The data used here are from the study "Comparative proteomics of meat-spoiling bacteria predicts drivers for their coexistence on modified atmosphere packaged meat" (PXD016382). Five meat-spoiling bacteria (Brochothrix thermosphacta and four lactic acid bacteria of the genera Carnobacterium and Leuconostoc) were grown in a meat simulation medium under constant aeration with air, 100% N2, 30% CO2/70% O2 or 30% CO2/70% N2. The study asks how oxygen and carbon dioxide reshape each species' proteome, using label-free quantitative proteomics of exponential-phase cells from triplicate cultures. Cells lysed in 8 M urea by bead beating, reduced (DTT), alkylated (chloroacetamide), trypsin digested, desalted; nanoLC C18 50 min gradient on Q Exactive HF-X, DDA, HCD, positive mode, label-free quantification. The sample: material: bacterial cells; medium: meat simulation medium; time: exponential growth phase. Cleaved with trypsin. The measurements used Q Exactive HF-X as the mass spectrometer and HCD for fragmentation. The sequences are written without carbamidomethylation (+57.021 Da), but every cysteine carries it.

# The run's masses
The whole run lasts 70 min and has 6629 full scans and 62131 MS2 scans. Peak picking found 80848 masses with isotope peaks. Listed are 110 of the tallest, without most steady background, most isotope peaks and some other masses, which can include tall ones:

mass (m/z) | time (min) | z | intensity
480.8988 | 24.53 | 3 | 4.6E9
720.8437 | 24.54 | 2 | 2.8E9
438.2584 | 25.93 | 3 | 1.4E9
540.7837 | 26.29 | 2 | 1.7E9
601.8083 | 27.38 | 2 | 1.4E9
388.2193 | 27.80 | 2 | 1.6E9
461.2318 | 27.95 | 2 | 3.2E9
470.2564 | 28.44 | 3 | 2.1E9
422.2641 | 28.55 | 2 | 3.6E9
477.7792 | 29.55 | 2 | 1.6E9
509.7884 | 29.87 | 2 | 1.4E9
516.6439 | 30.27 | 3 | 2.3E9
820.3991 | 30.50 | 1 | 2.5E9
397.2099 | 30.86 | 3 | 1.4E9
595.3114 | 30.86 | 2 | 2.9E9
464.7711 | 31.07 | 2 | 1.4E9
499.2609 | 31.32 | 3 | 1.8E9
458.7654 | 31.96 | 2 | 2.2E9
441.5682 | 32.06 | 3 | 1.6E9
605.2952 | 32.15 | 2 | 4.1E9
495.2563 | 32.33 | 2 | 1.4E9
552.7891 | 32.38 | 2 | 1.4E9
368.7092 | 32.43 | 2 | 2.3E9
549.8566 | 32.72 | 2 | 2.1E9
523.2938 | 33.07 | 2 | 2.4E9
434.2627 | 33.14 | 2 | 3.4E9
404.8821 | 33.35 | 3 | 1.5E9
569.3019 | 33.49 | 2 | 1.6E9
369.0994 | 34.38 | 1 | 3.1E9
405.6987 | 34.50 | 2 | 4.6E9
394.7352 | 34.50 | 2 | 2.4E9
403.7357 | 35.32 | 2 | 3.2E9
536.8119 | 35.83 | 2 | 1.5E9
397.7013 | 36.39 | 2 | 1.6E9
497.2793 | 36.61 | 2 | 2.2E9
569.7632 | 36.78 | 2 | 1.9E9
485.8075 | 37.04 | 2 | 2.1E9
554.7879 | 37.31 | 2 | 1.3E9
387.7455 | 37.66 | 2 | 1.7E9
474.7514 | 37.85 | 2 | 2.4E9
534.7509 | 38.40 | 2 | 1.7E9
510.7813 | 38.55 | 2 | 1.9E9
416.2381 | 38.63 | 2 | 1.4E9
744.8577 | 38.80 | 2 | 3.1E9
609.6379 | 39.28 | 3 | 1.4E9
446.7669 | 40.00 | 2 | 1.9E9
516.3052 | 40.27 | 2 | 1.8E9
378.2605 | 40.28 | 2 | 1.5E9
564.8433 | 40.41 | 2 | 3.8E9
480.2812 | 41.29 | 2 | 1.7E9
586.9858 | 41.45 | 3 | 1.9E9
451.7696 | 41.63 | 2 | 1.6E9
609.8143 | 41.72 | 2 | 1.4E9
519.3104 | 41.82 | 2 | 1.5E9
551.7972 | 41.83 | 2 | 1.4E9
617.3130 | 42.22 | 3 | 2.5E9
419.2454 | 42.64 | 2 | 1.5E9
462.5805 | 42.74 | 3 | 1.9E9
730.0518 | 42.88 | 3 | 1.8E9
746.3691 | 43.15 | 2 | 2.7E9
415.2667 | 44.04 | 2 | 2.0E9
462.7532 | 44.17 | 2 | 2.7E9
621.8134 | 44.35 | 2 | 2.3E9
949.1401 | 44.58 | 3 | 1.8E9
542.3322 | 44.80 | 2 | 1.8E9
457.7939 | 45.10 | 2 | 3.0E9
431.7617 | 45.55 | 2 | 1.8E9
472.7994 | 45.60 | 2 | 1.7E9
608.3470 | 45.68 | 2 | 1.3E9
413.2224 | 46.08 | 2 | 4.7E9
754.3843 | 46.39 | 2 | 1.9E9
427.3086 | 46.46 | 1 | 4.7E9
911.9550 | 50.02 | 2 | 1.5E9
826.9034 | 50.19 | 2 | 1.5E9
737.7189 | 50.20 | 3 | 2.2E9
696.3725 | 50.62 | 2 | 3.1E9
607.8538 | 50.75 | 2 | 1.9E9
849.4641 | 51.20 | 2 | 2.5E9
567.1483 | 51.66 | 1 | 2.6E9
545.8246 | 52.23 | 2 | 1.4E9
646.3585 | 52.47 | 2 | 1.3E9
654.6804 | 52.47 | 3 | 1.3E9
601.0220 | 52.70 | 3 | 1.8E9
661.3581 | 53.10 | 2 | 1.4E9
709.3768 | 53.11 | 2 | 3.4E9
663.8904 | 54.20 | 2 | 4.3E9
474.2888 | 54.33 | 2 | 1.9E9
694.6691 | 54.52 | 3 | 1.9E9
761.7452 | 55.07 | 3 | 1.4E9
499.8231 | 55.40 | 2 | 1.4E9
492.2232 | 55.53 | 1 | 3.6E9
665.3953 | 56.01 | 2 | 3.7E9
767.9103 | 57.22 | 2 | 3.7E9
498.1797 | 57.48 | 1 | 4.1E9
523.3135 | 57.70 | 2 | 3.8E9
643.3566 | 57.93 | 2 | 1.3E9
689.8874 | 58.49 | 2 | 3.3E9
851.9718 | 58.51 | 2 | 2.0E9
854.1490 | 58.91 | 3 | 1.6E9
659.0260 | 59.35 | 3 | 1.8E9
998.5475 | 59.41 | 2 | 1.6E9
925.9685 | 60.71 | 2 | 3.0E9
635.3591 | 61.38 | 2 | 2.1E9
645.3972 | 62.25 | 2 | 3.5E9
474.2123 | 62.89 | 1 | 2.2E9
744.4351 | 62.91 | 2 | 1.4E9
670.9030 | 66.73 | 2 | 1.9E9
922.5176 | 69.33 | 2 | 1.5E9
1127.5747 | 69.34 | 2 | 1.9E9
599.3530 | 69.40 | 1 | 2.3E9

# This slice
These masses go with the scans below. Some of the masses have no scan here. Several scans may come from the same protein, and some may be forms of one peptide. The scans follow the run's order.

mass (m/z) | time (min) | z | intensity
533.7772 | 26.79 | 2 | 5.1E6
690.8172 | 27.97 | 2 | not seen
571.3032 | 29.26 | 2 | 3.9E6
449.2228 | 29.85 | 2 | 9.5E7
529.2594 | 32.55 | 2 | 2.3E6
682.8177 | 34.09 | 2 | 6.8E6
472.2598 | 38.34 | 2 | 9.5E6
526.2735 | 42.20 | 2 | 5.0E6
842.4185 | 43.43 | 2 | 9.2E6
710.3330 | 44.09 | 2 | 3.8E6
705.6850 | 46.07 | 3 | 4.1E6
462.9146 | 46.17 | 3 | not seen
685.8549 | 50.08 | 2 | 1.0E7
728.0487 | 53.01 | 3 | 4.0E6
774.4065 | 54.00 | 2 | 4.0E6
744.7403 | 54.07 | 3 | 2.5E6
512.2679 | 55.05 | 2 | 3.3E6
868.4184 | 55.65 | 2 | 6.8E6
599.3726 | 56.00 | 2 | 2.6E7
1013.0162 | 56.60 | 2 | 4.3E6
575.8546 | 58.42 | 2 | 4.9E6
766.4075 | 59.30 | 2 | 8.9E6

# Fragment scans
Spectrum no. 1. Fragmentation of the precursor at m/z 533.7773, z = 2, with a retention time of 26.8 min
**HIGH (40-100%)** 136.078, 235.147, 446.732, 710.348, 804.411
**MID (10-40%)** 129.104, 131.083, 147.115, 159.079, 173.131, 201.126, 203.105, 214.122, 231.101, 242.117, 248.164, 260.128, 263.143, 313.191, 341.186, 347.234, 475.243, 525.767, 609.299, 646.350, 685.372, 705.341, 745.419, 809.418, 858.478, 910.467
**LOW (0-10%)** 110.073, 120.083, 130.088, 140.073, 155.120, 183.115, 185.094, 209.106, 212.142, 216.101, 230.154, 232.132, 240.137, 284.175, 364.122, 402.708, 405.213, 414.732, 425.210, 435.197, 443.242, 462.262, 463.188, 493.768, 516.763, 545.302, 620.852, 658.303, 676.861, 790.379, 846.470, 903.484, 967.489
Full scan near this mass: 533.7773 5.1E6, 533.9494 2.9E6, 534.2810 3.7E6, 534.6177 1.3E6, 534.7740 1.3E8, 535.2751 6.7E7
Top hit: YVVGNSYHK [0.99]
Assignments:
Imm-H	110.073
y1-H2O	129.104
y1-NH3	130.088
Imm-Y	136.078
y1	147.115
a2	235.147
b2	263.143
y2	284.175
y7²⁺	402.708
y8-H2O²⁺	443.242
y6	705.341
y7	804.411
y8	903.484
Likely interfering peptide: TGTVTM[Oxidation]DVTK, charge 2, m/z 534.77; its peaks: b2 159.079, y2 248.164, b3 260.128, y3 347.234, y4 462.262, y5 609.299, y6 710.348, y7 809.418, y8 910.467, y9 967.489

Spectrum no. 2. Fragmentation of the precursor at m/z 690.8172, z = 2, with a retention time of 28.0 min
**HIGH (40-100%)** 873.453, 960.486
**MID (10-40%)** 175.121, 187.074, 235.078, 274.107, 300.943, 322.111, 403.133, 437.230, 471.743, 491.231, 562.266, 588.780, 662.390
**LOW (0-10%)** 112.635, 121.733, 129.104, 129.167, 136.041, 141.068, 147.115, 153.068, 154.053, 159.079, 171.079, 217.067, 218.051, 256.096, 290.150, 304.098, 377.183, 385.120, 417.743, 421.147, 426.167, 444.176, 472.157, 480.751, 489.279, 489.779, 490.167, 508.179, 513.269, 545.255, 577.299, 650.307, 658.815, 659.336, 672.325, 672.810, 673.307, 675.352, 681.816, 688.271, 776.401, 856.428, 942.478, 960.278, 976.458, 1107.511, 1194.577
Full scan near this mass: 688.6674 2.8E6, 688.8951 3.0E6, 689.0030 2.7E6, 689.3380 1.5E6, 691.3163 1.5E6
Top hit: GESM[Oxidation]SPTLANSDR [0.99]
Assignments:
a2	159.079
y1	175.121
b2	187.074
int. SM[Oxidation]-H2O	217.067
int. SM[Oxidation]	235.078
b3-H2O	256.096
b3	274.107
y2	290.150
int. SM[Oxidation]S-H2O	304.098
int. SM[Oxidation]S	322.111
y3	377.183
b4-H2O	403.133
b4	421.147
y8²⁺	437.230
b5-CH4SO	444.176
y9-H2O²⁺	471.743
y9²⁺	480.751
b5-H2O	490.167
y4	491.231
b5	508.179
y10-H2O²⁺	545.255
y5	562.266
y11-H2O²⁺	588.780
precursor-CH4SO²⁺	658.815
y6	675.352
precursor-H2O²⁺	681.816
b7-H2O	688.271
y7	776.401
y8-NH3	856.428
y8	873.453
y9-H2O	942.478
y9	960.486

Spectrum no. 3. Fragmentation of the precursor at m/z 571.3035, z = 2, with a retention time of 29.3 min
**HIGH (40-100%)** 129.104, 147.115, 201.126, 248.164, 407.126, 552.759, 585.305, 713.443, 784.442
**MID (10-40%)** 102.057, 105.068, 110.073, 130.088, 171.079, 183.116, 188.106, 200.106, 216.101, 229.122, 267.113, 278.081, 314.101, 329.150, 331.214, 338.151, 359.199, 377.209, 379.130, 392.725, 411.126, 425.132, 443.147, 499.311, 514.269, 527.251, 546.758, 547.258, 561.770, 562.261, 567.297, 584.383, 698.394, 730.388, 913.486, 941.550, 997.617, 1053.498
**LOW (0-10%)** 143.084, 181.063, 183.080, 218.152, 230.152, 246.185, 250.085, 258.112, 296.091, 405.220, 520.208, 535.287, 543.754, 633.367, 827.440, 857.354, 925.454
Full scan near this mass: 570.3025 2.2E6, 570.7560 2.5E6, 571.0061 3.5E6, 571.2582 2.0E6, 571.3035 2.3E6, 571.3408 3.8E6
Top hit: DIEPNQQVAK [0.90]
Assignments:
Imm-E	102.057
y1-H2O	129.104
y1-NH3	130.088
y1	147.115
a2	201.126
y2	218.152
b2	229.122
y7²⁺	392.725
int. PNQQV	567.297
y7	784.442
y8	913.486

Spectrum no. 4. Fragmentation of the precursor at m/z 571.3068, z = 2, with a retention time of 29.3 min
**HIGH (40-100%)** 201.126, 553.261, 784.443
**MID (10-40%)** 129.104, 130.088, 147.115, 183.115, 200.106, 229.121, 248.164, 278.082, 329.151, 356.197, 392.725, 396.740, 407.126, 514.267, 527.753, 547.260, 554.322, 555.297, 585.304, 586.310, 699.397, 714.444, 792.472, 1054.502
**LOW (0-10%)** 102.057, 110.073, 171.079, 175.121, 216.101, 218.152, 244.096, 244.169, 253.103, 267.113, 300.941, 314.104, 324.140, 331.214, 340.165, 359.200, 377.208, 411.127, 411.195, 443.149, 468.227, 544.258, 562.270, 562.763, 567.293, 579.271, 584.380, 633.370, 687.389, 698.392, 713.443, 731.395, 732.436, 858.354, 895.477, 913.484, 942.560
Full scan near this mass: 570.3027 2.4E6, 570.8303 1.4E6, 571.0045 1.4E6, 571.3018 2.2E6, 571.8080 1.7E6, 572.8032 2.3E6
The same precursor as scan 3 and at about the same time. Recurring here: scan 3's b2, y1, y2, y7, y7²⁺ and y8.
Top hit: DIEPNQQVAK [0.99]
Assignments:
Imm-E	102.057
y1-H2O	129.104
y1-NH3	130.088
y1	147.115
a2	201.126
y2	218.152
b2	229.121
int. PNQ	340.165
int. QQV	356.197
y7²⁺	392.725
int. PNQQ	468.227
int. PNQQV	567.293
y6	687.389
y7	784.443
y8-H2O	895.477
y8	913.484

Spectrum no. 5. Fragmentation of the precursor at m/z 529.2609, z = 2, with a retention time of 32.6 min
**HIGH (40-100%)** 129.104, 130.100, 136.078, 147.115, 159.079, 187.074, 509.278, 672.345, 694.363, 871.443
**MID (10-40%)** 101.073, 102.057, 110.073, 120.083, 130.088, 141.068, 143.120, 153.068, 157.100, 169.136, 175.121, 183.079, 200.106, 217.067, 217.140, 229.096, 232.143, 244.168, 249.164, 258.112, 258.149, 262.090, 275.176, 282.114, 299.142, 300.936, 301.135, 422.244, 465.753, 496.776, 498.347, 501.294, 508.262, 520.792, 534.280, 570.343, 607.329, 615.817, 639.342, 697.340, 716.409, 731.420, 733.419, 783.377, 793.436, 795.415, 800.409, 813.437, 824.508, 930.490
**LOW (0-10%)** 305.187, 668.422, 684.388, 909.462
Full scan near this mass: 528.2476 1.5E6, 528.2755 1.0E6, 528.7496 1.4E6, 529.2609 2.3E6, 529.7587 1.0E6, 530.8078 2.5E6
Top hit: GEAQYSFQK [0.99]
Assignments:
Imm-Q	101.073
Imm-E	102.057
Imm-F	120.083
y1-H2O	129.104
y1-NH3	130.088
Imm-Y	136.078
y1	147.115
a2	159.079
b2	187.074
b3	258.112
y2-NH3	258.149
y2	275.176
y3	422.244
y4	509.278
y5	672.345
y6-NH3	783.377
y6	800.409
y7	871.443

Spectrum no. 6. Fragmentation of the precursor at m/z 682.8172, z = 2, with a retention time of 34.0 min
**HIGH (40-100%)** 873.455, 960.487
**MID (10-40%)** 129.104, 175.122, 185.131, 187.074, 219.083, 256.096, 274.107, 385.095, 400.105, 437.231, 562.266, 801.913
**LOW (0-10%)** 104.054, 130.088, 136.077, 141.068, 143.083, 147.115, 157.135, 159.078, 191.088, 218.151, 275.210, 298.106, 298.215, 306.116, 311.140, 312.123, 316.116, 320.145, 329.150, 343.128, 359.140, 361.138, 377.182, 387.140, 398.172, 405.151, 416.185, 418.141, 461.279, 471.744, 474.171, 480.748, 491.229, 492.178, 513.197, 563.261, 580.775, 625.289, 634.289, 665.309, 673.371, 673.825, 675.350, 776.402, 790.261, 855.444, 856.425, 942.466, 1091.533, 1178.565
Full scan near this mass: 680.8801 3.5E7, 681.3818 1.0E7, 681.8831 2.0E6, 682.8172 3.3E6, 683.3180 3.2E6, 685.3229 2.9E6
Against scan 2, the neutral mass is about 16.00 Da lighter. Recurring here: that scan's y4, y5, y6, y7, y8, y8²⁺, y9 and y9²⁺. Shifted by that mass: scan 2's b4 to 405.151, b5 to 492.178.
Top hit: GESMSPTLANSDR [0.99]
Assignments:
Imm-M	104.054
int. LA-CO	157.135
a2	159.078
y1	175.122
int. LA	185.131
b2	187.074
int. SM-CO	191.088
int. SM	219.083
b3-H2O	256.096
b3	274.107
int. SMS	306.116
y3	377.182
b4-H2O	387.140
b4	405.151
y8²⁺	437.231
y9-H2O²⁺	471.744
b5-H2O	474.171
y9²⁺	480.748
y4	491.229
b5	492.178
y5	562.266
y11-H2O²⁺	580.775
y6	675.350
y7	776.402
y8-H2O	855.444
y8-NH3	856.425
y8	873.455
y9	960.487
y10	1091.533
y11	1178.565

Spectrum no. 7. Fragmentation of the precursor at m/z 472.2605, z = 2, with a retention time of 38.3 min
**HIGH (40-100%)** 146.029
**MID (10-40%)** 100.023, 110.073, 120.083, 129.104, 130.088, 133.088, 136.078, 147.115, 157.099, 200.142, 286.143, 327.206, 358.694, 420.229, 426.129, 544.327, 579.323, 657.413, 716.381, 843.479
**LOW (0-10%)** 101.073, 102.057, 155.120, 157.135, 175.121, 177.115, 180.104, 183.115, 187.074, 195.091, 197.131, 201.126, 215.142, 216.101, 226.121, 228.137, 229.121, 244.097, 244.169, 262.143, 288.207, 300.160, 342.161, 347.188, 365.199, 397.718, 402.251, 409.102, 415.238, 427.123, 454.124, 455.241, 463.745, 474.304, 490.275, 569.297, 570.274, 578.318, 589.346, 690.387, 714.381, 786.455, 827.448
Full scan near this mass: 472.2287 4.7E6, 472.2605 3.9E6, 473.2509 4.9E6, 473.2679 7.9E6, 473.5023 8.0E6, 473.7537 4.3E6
Top hit: NLHGFLDK [0.98]
Assignments:
Imm-H	110.073
Imm-F	120.083
y1-H2O	129.104
y1-NH3	130.088
y1	147.115
a2	200.142
b2	228.137
y2	262.143
int. HGF	342.161
b3-H2O	347.188
y6²⁺	358.694
b3	365.199
y7²⁺	415.238
precursor-NH3²⁺	463.745
b5	569.297
y5	579.323
y6	716.381
Likely interfering peptide: VGELAANIR, charge 2, m/z 471.78; its peaks: b2 157.099, y1 175.121, b3 286.143, y2 288.207, y3 402.251, y5 544.327, y6 657.413, y7 786.455, y8 843.479

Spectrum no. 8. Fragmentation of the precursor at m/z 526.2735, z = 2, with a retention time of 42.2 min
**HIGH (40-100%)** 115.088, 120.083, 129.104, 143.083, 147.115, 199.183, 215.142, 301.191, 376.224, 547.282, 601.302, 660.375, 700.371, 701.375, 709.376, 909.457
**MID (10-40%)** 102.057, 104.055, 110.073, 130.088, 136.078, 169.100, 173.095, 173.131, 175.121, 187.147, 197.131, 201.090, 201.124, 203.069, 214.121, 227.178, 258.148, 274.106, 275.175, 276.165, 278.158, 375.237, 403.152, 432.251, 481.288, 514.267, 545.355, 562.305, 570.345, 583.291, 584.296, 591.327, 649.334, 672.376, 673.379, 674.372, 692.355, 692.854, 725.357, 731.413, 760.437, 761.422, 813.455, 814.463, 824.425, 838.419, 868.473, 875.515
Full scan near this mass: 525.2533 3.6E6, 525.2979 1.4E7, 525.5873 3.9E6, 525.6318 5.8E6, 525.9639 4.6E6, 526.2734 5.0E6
Top hit: AAAEFWTQK [0.99]
Assignments:
Imm-E	102.057
a2	115.088
Imm-F	120.083
y1-H2O	129.104
y1-NH3	130.088
b2	143.083
y1	147.115
b3	214.121
y2-NH3	258.148
y2	275.175
y3	376.224
y4	562.305
y5-NH3	692.355
y5	709.376
y6	838.419
y7	909.457
Likely interfering peptide: RVEESVLTINGVEK, charge 3, m/z 524.97; its peaks: y4 432.251, b4 514.267, b5 601.302, b6 700.371, b7 813.455

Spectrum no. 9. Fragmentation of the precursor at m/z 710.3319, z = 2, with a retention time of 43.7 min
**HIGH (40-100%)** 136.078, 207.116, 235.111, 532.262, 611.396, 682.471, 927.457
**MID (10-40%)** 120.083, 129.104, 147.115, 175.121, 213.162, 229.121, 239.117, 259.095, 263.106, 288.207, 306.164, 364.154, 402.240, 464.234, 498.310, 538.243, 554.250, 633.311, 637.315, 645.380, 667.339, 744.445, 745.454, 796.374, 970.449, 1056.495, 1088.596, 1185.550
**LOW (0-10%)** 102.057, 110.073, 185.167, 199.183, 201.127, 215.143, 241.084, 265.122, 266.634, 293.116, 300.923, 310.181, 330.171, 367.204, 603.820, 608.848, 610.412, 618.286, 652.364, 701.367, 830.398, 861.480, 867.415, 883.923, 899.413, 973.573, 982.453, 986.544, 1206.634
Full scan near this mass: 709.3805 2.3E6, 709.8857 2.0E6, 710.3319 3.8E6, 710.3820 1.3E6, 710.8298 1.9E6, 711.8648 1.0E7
Top hit: AYEEPYLDEYK [0.99]
Assignments:
Imm-E	102.057
y1-H2O	129.104
Imm-Y	136.078
y1	147.115
a2	207.116
b2	235.111
y2	310.181
b3	364.154
y7²⁺	464.234
y4	554.250
int. PYLDE	618.286
y5	667.339
y6	830.398
y7	927.457
y8	1056.495
y9	1185.550

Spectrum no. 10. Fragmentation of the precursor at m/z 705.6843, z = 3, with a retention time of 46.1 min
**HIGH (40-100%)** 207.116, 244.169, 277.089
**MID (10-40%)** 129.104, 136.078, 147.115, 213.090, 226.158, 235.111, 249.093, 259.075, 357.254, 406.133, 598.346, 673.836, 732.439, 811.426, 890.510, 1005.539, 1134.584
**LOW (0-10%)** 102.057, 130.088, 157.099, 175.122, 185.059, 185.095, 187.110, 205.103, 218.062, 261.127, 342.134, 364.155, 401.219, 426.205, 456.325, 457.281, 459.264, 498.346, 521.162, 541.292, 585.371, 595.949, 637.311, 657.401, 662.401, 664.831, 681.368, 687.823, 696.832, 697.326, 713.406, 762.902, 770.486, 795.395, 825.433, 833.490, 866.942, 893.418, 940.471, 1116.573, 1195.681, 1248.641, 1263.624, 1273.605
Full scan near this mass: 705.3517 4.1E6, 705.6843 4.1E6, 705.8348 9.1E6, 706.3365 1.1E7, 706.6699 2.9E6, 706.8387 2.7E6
Top hit: AYEEPYLDEYKAQLPER as its M+1 isotope [0.99]
Assignments:
Imm-E	102.057
Imm-Y	136.078
y1	175.122
a2	207.116
b2	235.111
b3	364.155
y3	401.219
y11²⁺	681.368
y6	713.406
y12²⁺	762.902
y13²⁺	811.426
y14-H2O²⁺	866.942
y15²⁺	940.471
y10	1248.641

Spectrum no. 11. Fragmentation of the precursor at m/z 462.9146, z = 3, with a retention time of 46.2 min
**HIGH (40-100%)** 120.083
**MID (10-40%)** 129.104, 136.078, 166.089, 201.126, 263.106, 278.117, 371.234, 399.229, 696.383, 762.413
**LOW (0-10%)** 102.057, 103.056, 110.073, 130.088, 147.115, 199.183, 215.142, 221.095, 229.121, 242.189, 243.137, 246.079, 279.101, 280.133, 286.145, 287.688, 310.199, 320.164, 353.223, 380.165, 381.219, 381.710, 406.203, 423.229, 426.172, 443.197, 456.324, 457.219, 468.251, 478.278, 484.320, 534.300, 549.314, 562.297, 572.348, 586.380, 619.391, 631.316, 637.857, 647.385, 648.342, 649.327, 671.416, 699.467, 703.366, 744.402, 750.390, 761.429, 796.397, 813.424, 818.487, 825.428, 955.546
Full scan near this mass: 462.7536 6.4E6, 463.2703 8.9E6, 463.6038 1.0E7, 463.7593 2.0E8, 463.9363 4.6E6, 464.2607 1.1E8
Top hit: unidentified

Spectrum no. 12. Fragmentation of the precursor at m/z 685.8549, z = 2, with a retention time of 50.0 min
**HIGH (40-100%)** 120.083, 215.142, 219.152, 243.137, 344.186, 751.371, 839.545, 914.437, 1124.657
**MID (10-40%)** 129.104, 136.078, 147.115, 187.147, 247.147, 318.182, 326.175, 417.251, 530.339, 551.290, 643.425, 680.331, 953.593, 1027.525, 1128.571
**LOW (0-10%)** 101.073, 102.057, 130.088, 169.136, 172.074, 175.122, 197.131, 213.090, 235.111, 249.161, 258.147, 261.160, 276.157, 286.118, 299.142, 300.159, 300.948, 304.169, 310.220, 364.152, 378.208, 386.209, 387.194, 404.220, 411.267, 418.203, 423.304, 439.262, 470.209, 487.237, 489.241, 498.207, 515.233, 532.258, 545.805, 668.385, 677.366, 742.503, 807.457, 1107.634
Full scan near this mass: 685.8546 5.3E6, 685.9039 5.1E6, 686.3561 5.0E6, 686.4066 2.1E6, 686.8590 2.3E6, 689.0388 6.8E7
Top hit: LETLYAEFQEK [0.99]
Assignments:
Imm-Q	101.073
Imm-E	102.057
Imm-F	120.083
y1-H2O	129.104
y1-NH3	130.088
Imm-Y	136.078
y1	147.115
a2	215.142
int. YA	235.111
b2	243.137
y2-H2O	258.147
y2	276.157
b3-H2O	326.175
b3	344.186
int. TLY	378.208
y3-H2O	386.209
y3-NH3	387.194
y3	404.220
b4-H2O	439.262
y4	551.290
y5	680.331
y6	751.371
y7	914.437
y8	1027.525
y9	1128.571
Likely interfering peptide: FVGNNPVLLVGNK, charge 2, m/z 685.90; its peaks: b2 247.147, y2 261.160, b3 304.169, y3 318.182, y4 417.251, y5 530.339, b5 532.258, y6 643.425, y8 839.545, y9 953.593, y11 1124.657

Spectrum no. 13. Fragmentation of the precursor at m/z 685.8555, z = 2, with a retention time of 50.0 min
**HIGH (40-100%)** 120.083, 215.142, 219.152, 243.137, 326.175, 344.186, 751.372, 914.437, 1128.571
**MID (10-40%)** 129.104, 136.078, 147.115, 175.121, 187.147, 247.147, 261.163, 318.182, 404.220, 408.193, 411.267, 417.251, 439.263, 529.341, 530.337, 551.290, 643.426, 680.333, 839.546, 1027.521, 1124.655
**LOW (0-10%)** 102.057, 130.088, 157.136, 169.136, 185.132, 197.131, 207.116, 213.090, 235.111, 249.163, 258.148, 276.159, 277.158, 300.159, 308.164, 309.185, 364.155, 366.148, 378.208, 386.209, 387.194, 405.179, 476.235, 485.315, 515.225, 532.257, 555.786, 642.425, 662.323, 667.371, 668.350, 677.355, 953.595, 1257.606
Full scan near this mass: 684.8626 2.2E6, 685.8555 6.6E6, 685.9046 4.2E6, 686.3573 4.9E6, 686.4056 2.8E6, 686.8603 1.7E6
Same precursor as scan 12 and at about the same time. Recurring here: that scan's y2, y3, y4, y5, y6, y7, y8 and y9.
Top hit: LETLYAEFQEK [0.99]
Assignments:
Imm-E	102.057
Imm-F	120.083
y1-H2O	129.104
y1-NH3	130.088
Imm-Y	136.078
y1	147.115
int. YA-CO	207.116
a2	215.142
int. YA	235.111
b2	243.137
int. LY-CO	249.163
y2-H2O	258.148
y2	276.159
int. LY	277.158
b3-H2O	326.175
b3	344.186
int. YAE	364.155
int. TLY	378.208
y3-H2O	386.209
y3-NH3	387.194
y3	404.220
int. EFQ	405.179
b4-H2O	439.263
y4	551.290
y9-H2O²⁺	555.786
y5-H2O	662.323
y5	680.333
y6	751.372
y7	914.437
y8	1027.521
y9	1128.571
y10	1257.606
Likely interfering peptide: FVGNNPVLLVGNK, charge 2, m/z 685.90; its peaks: b2 247.147, y3 318.182, y4 417.251, y5 530.337, b5 532.257, y6 643.426, y8 839.546, y9 953.595, y11 1124.655

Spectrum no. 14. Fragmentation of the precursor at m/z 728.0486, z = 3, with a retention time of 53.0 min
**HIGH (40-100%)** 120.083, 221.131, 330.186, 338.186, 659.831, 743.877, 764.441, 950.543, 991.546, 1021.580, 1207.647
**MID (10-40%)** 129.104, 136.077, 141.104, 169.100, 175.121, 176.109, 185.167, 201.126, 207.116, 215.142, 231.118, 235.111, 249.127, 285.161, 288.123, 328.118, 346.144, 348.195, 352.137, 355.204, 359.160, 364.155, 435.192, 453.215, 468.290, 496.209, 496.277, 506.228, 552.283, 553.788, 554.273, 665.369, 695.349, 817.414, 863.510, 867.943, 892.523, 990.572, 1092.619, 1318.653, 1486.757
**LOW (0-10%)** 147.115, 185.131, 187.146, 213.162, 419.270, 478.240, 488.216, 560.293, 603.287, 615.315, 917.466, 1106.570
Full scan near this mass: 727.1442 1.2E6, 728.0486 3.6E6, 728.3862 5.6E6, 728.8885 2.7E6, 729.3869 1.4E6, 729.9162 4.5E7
Top hit: FSIVTFPAPDDPSQNYVKR as its M+1 isotope [0.99]
Assignments:
Imm-F	120.083
Imm-Y	136.077
y1	175.121
a2	207.116
b2	235.111
int. PDD	328.118
b3-H2O	330.186
b3	348.195
int. PAPDD	496.209
y8²⁺	496.277
y9²⁺	553.788
y11²⁺	659.831
y12²⁺	695.349
y13²⁺	743.877
y14²⁺	817.414
y15²⁺	867.943
y16²⁺	917.466
y8	991.546
y9	1106.570
y11	1318.653
y13	1486.757

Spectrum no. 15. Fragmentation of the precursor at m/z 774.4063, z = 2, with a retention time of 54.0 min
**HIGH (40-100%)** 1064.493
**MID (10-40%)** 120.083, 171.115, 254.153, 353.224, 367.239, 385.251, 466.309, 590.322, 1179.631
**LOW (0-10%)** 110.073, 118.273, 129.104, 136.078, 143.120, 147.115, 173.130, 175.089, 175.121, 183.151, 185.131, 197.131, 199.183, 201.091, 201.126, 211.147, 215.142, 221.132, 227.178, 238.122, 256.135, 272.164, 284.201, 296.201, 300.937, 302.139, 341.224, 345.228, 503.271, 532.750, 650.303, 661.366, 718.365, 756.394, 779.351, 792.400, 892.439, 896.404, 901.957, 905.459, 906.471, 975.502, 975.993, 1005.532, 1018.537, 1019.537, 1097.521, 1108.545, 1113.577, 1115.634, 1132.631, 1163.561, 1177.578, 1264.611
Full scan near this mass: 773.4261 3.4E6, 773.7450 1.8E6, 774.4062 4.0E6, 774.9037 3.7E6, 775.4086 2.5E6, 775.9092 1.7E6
Top hit: GITVGDLIEM[Oxidation]PQMK [0.98]
Assignments:
y1-H2O	129.104
a2	143.120
y1	147.115
b2	171.115
b3-H2O	254.153
b3	272.164
b4-H2O	353.224
y4	503.271
y5	650.303
y6	779.351
y7	892.439
y8	1005.532
y10-CH4SO	1113.577
y10	1177.578

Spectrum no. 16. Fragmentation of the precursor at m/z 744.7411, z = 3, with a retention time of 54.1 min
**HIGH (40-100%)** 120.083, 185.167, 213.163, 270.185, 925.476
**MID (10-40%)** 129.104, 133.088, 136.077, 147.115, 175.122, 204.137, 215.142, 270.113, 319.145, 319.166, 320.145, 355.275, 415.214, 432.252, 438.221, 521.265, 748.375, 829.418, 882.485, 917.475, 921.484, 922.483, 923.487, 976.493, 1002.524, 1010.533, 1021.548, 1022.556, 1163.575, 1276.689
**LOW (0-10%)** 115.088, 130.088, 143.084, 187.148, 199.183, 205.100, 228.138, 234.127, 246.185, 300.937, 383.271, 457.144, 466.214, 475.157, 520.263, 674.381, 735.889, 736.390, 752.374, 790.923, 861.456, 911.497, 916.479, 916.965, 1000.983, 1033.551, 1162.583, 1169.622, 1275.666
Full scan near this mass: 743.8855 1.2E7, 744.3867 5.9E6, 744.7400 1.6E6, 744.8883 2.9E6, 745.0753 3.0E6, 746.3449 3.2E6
Top hit: VIGLPGDSISYKNDVLEIN[Deamidated]GK [0.99]
Assignments:
y1-H2O	129.104
y1-NH3	130.088
Imm-Y	136.077
y1	147.115
a2	185.167
y2	204.137
b2	213.163
int. PGD	270.113
b3	270.185
y3	319.166
a4	355.275
b4	383.271
y4	432.252
y6	674.381
y14²⁺	790.923
y17-NH3²⁺	916.965
y17-NH3²⁺+i	917.475
y17²⁺	925.476
y9	1002.524
y19²⁺	1010.533
y11-H2O	1275.666

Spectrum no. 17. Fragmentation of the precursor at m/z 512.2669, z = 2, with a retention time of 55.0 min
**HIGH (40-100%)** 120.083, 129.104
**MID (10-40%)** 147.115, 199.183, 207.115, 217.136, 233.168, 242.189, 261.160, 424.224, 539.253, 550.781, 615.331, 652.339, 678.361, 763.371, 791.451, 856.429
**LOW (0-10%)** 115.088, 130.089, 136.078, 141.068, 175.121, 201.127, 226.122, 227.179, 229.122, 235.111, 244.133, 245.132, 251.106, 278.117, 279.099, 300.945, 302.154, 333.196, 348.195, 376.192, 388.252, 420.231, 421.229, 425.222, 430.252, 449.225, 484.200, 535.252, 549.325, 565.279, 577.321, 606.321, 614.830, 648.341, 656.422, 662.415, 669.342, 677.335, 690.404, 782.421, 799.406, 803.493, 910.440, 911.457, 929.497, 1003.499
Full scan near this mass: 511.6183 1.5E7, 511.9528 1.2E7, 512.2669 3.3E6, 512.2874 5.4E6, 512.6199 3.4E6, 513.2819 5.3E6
Top hit: LFDIDSWK [0.99]
Assignments:
Imm-F	120.083
y1-H2O	129.104
y1-NH3	130.089
y1	147.115
a2	233.168
b2	261.160
y2	333.196
a3	348.195
b3	376.192
y3	420.231
y4	535.252
y5	648.341
y6	763.371
y7	910.440

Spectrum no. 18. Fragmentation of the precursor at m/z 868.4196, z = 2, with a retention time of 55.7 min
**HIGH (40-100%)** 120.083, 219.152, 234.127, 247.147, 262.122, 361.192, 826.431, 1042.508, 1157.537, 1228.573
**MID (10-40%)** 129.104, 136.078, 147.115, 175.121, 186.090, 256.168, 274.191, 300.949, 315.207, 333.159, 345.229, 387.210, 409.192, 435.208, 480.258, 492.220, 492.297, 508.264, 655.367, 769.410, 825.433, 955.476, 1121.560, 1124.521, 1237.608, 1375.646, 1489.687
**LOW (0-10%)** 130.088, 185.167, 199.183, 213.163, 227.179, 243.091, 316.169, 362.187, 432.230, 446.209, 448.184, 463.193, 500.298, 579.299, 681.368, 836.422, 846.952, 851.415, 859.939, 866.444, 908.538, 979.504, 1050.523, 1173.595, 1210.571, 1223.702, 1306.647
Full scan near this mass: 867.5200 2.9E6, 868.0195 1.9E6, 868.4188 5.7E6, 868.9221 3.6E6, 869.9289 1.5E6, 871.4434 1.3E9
Top hit: VFNFADSEGNYFAVR [0.99]
Assignments:
Imm-F	120.083
Imm-Y	136.078
y1	175.121
a2	219.152
int. FN-CO	234.127
b2	247.147
int. FN	262.122
y2	274.191
int. NFA	333.159
y3	345.229
b3	361.192
int. FNF	409.192
y4	492.297
b4	508.264
b5	579.299
y5	655.367
y6	769.410
y7	826.431
y8	955.476
y9	1042.508
y10	1157.537
y11-H2O	1210.571
y11	1228.573
y12	1375.646
y13	1489.687
Likely interfering peptide: VLSMGQADVDAFENLK, charge 2, m/z 868.94; its peaks: y1 147.115, b2 213.163, y7 836.422, y9 1050.523, y10 1121.560, y12 1306.647

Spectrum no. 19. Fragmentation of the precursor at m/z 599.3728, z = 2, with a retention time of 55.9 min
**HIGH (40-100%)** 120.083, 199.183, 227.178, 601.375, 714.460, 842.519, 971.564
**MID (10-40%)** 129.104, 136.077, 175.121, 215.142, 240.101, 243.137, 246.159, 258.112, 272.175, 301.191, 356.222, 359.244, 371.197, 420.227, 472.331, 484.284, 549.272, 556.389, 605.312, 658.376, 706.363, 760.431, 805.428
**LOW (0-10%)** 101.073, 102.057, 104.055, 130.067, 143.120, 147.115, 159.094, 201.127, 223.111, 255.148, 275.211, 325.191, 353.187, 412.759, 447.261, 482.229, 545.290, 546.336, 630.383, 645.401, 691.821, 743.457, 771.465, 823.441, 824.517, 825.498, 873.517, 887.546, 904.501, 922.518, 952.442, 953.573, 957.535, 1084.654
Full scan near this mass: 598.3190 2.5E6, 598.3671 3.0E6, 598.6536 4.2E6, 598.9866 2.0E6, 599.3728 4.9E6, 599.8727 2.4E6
Top hit: LLEQIELIAR [0.99]
Assignments:
Imm-Q	101.073
Imm-E	102.057
y1	175.121
a2	199.183
int. LE-CO	215.142
b2	227.178
int. EQ-H2O	240.101
int. LE	243.137
y2	246.159
int. EQ	258.112
y5²⁺	301.191
int. LEQ-H2O	353.187
b3	356.222
y3	359.244
int. LEQ	371.197
y7-H2O²⁺	412.759
y4	472.331
b4	484.284
y5	601.375
y6	714.460
y7-H2O	824.517
y7-NH3	825.498
y7	842.519
y8	971.564
y9	1084.654
Likely interfering peptide: VVTHDGITVLDVVSNVK, charge 3, m/z 599.01; its peaks: y1 147.115, y4 447.261, y5 546.336, y6 645.401, y7 760.431, b8 823.441, y8 873.517

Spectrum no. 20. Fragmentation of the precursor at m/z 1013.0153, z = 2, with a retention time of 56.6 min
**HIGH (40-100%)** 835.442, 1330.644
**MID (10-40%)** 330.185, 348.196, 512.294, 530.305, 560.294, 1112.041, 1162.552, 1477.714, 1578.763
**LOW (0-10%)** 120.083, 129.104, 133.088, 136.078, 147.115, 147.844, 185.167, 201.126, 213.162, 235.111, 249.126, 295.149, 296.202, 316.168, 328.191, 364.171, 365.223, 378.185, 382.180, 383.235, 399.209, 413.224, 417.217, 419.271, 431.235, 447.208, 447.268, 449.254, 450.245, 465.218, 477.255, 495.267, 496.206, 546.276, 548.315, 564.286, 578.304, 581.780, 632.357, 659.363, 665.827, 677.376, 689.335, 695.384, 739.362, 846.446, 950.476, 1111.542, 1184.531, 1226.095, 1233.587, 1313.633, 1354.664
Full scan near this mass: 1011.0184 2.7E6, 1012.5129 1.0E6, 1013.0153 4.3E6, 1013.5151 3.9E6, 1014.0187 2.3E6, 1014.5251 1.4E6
Top hit: FSIVTFPAPDDPSQNYVK [0.99]
Assignments:
Imm-F	120.083
y1-H2O	129.104
Imm-Y	136.078
y1	147.115
int. IV-CO	185.167
int. SI	201.126
int. IV	213.162
b2	235.111
int. TF	249.126
int. FPA	316.168
b3-H2O	330.185
b3	348.196
int. FPAP	413.224
int. TFPA	417.217
a4	419.271
b4	447.268
b5-H2O	530.305
b5	548.315
y10²⁺	581.780
y12²⁺	665.827
b6-H2O	677.376
int. PSQNYV	689.335
b6	695.384
y13²⁺	739.362
y7	835.442
y8	950.476
y10	1162.552
y11	1233.587
y12	1330.644
y13	1477.714
y14	1578.763

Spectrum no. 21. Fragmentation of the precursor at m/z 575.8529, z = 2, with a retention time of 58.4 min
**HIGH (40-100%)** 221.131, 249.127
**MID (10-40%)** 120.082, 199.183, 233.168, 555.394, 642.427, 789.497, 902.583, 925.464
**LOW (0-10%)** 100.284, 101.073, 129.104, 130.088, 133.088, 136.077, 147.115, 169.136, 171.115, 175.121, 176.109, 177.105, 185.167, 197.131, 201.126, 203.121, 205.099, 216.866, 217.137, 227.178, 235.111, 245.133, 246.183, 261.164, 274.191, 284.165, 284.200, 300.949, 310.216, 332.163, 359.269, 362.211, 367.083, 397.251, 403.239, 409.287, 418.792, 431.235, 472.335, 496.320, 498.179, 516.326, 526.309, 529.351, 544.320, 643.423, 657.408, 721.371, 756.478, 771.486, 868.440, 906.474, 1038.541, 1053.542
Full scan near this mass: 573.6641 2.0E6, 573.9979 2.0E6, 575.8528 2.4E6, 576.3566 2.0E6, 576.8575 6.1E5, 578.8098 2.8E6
Top hit: TFIFSPVIVK [0.99]
Assignments:
Imm-F	120.082
y1-H2O	129.104
y1-NH3	130.088
y1	147.115
int. PV-CO	169.136
int. PV	197.131
a2	221.131
int. FI-CO	233.168
int. FS	235.111
y2	246.183
b2	249.127
int. FI	261.164
int. SPV	284.165
int. PVI	310.216
int. FSP	332.163
y3	359.269
b3	362.211
int. SPVI	397.251
int. PVIV	409.287
int. FSPV	431.235
y9-H2O²⁺	516.326
y5	555.394
y6	642.427
y7-H2O	771.486
y7	789.497
y8	902.583

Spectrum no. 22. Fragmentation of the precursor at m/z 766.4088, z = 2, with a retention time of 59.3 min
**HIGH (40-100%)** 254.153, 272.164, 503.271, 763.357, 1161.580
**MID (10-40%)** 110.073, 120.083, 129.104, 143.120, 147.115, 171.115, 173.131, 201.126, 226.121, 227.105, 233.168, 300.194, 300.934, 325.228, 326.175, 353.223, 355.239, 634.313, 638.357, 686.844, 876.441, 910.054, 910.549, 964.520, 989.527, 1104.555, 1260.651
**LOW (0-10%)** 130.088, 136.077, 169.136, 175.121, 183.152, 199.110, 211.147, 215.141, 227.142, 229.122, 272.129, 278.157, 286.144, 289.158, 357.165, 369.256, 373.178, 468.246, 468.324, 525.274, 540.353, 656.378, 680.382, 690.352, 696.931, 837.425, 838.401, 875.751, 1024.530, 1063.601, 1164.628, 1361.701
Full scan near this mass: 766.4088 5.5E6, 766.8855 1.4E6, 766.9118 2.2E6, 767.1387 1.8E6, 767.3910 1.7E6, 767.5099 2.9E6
Compared with scan 15, the neutral mass is about 15.99 Da lighter. Recurring here: that scan's b2, b3, y1 and y4. Shifted by that mass: that scan's y5 to 634.313, y6 to 763.357, y7 to 876.441, y8 to 989.527, y10 to 1161.580.
Top hit: GITVGDLIEMPQMK [0.99]
Assignments:
y1-H2O	129.104
y1-NH3	130.088
a2	143.120
y1	147.115
b2	171.115
int. TV-CO	173.131
int. TV	201.126
int. IT	215.141
int. PQ	226.121
int. DL	229.122
b3-H2O	254.153
int. VGD	272.129
b3	272.164
y2	278.157
int. GDL	286.144
b4-H2O	353.223
int. MPQ	357.165
int. TVGD	373.178
y4	503.271
b6-H2O	525.274
y5	634.313
b7-H2O	638.357
y6	763.357
y7	876.441
y8	989.527
y9	1104.555
y10	1161.580
y11	1260.651
y12	1361.701

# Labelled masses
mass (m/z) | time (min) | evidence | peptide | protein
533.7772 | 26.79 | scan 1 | YVVGNSYHK | Gfo/Idh/MocA family oxidoreductase (A0AAW9JYF8)
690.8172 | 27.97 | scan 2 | GESM[Oxidation]SPTLANSDR | lepB
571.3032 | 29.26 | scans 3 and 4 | DIEPNQQVAK | Glycoside hydrolase family 65 protein (A0AAW9JY94)
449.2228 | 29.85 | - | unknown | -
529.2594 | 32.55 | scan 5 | GEAQYSFQK | GNAT family N-acetyltransferase (A0AAW9JNY3)
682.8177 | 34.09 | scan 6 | GESMSPTLANSDR | lepB
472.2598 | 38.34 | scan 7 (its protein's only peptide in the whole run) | NLHGFLDK | MarR family transcriptional regulator (A0AAW9JNN8) (rests on one peptide)
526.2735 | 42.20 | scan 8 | AAAEFWTQK | VOC family protein (A0AAW9JVU3)
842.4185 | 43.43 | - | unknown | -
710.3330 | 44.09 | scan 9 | AYEEPYLDEYK | lepB
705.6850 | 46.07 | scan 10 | AYEEPYLDEYKAQLPER as its M+1 isotope | lepB
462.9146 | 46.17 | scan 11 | unknown | -
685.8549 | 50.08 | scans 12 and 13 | LETLYAEFQEK | VOC family protein (A0AAW9JVU3)
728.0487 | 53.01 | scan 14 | FSIVTFPAPDDPSQNYVKR as its M+1 isotope | lepB
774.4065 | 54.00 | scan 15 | GITVGDLIEM[Oxidation]PQMK | VOC family protein (A0AAW9JVU3)
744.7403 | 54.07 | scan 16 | VIGLPGDSISYKNDVLEIN[Deamidated]GK | lepB
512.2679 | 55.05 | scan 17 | LFDIDSWK | Glycoside hydrolase family 65 protein (A0AAW9JY94)
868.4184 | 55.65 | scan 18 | VFNFADSEGNYFAVR | VOC family protein (A0AAW9JVU3)
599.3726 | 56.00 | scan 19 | LLEQIELIAR | GNAT family N-acetyltransferase (A0AAW9JNY3)
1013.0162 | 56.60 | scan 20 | FSIVTFPAPDDPSQNYVK | lepB
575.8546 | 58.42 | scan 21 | TFIFSPVIVK | lepB
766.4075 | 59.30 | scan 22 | GITVGDLIEMPQMK | VOC family protein (A0AAW9JVU3)

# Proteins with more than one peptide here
- Scans 2, 6, 9, 10, 14, 16, 20 and 21: 7 peptides of Signal peptidase I (lepB, A0AAW9JU86). These scans cover residues 37-59 and 71-127 of its 193 residues.
- Scans 3, 4 and 17: 2 peptides of Glycoside hydrolase family 65 protein (RAK27_08015, A0AAW9JY94). These scans cover residues 5-12 and 266-275 of its 756 residues.
- Scans 5 and 19: 2 peptides of GNAT family N-acetyltransferase (RAK27_00795, A0AAW9JNY3). These scans cover residues 81-90 and 128-136 of its 139 residues.
- Scans 8, 12, 13, 15, 18 and 22: 4 peptides of VOC family protein (RAK27_02915, A0AAW9JVU3). These scans cover residues 17-25 and 85-124 of its 126 residues.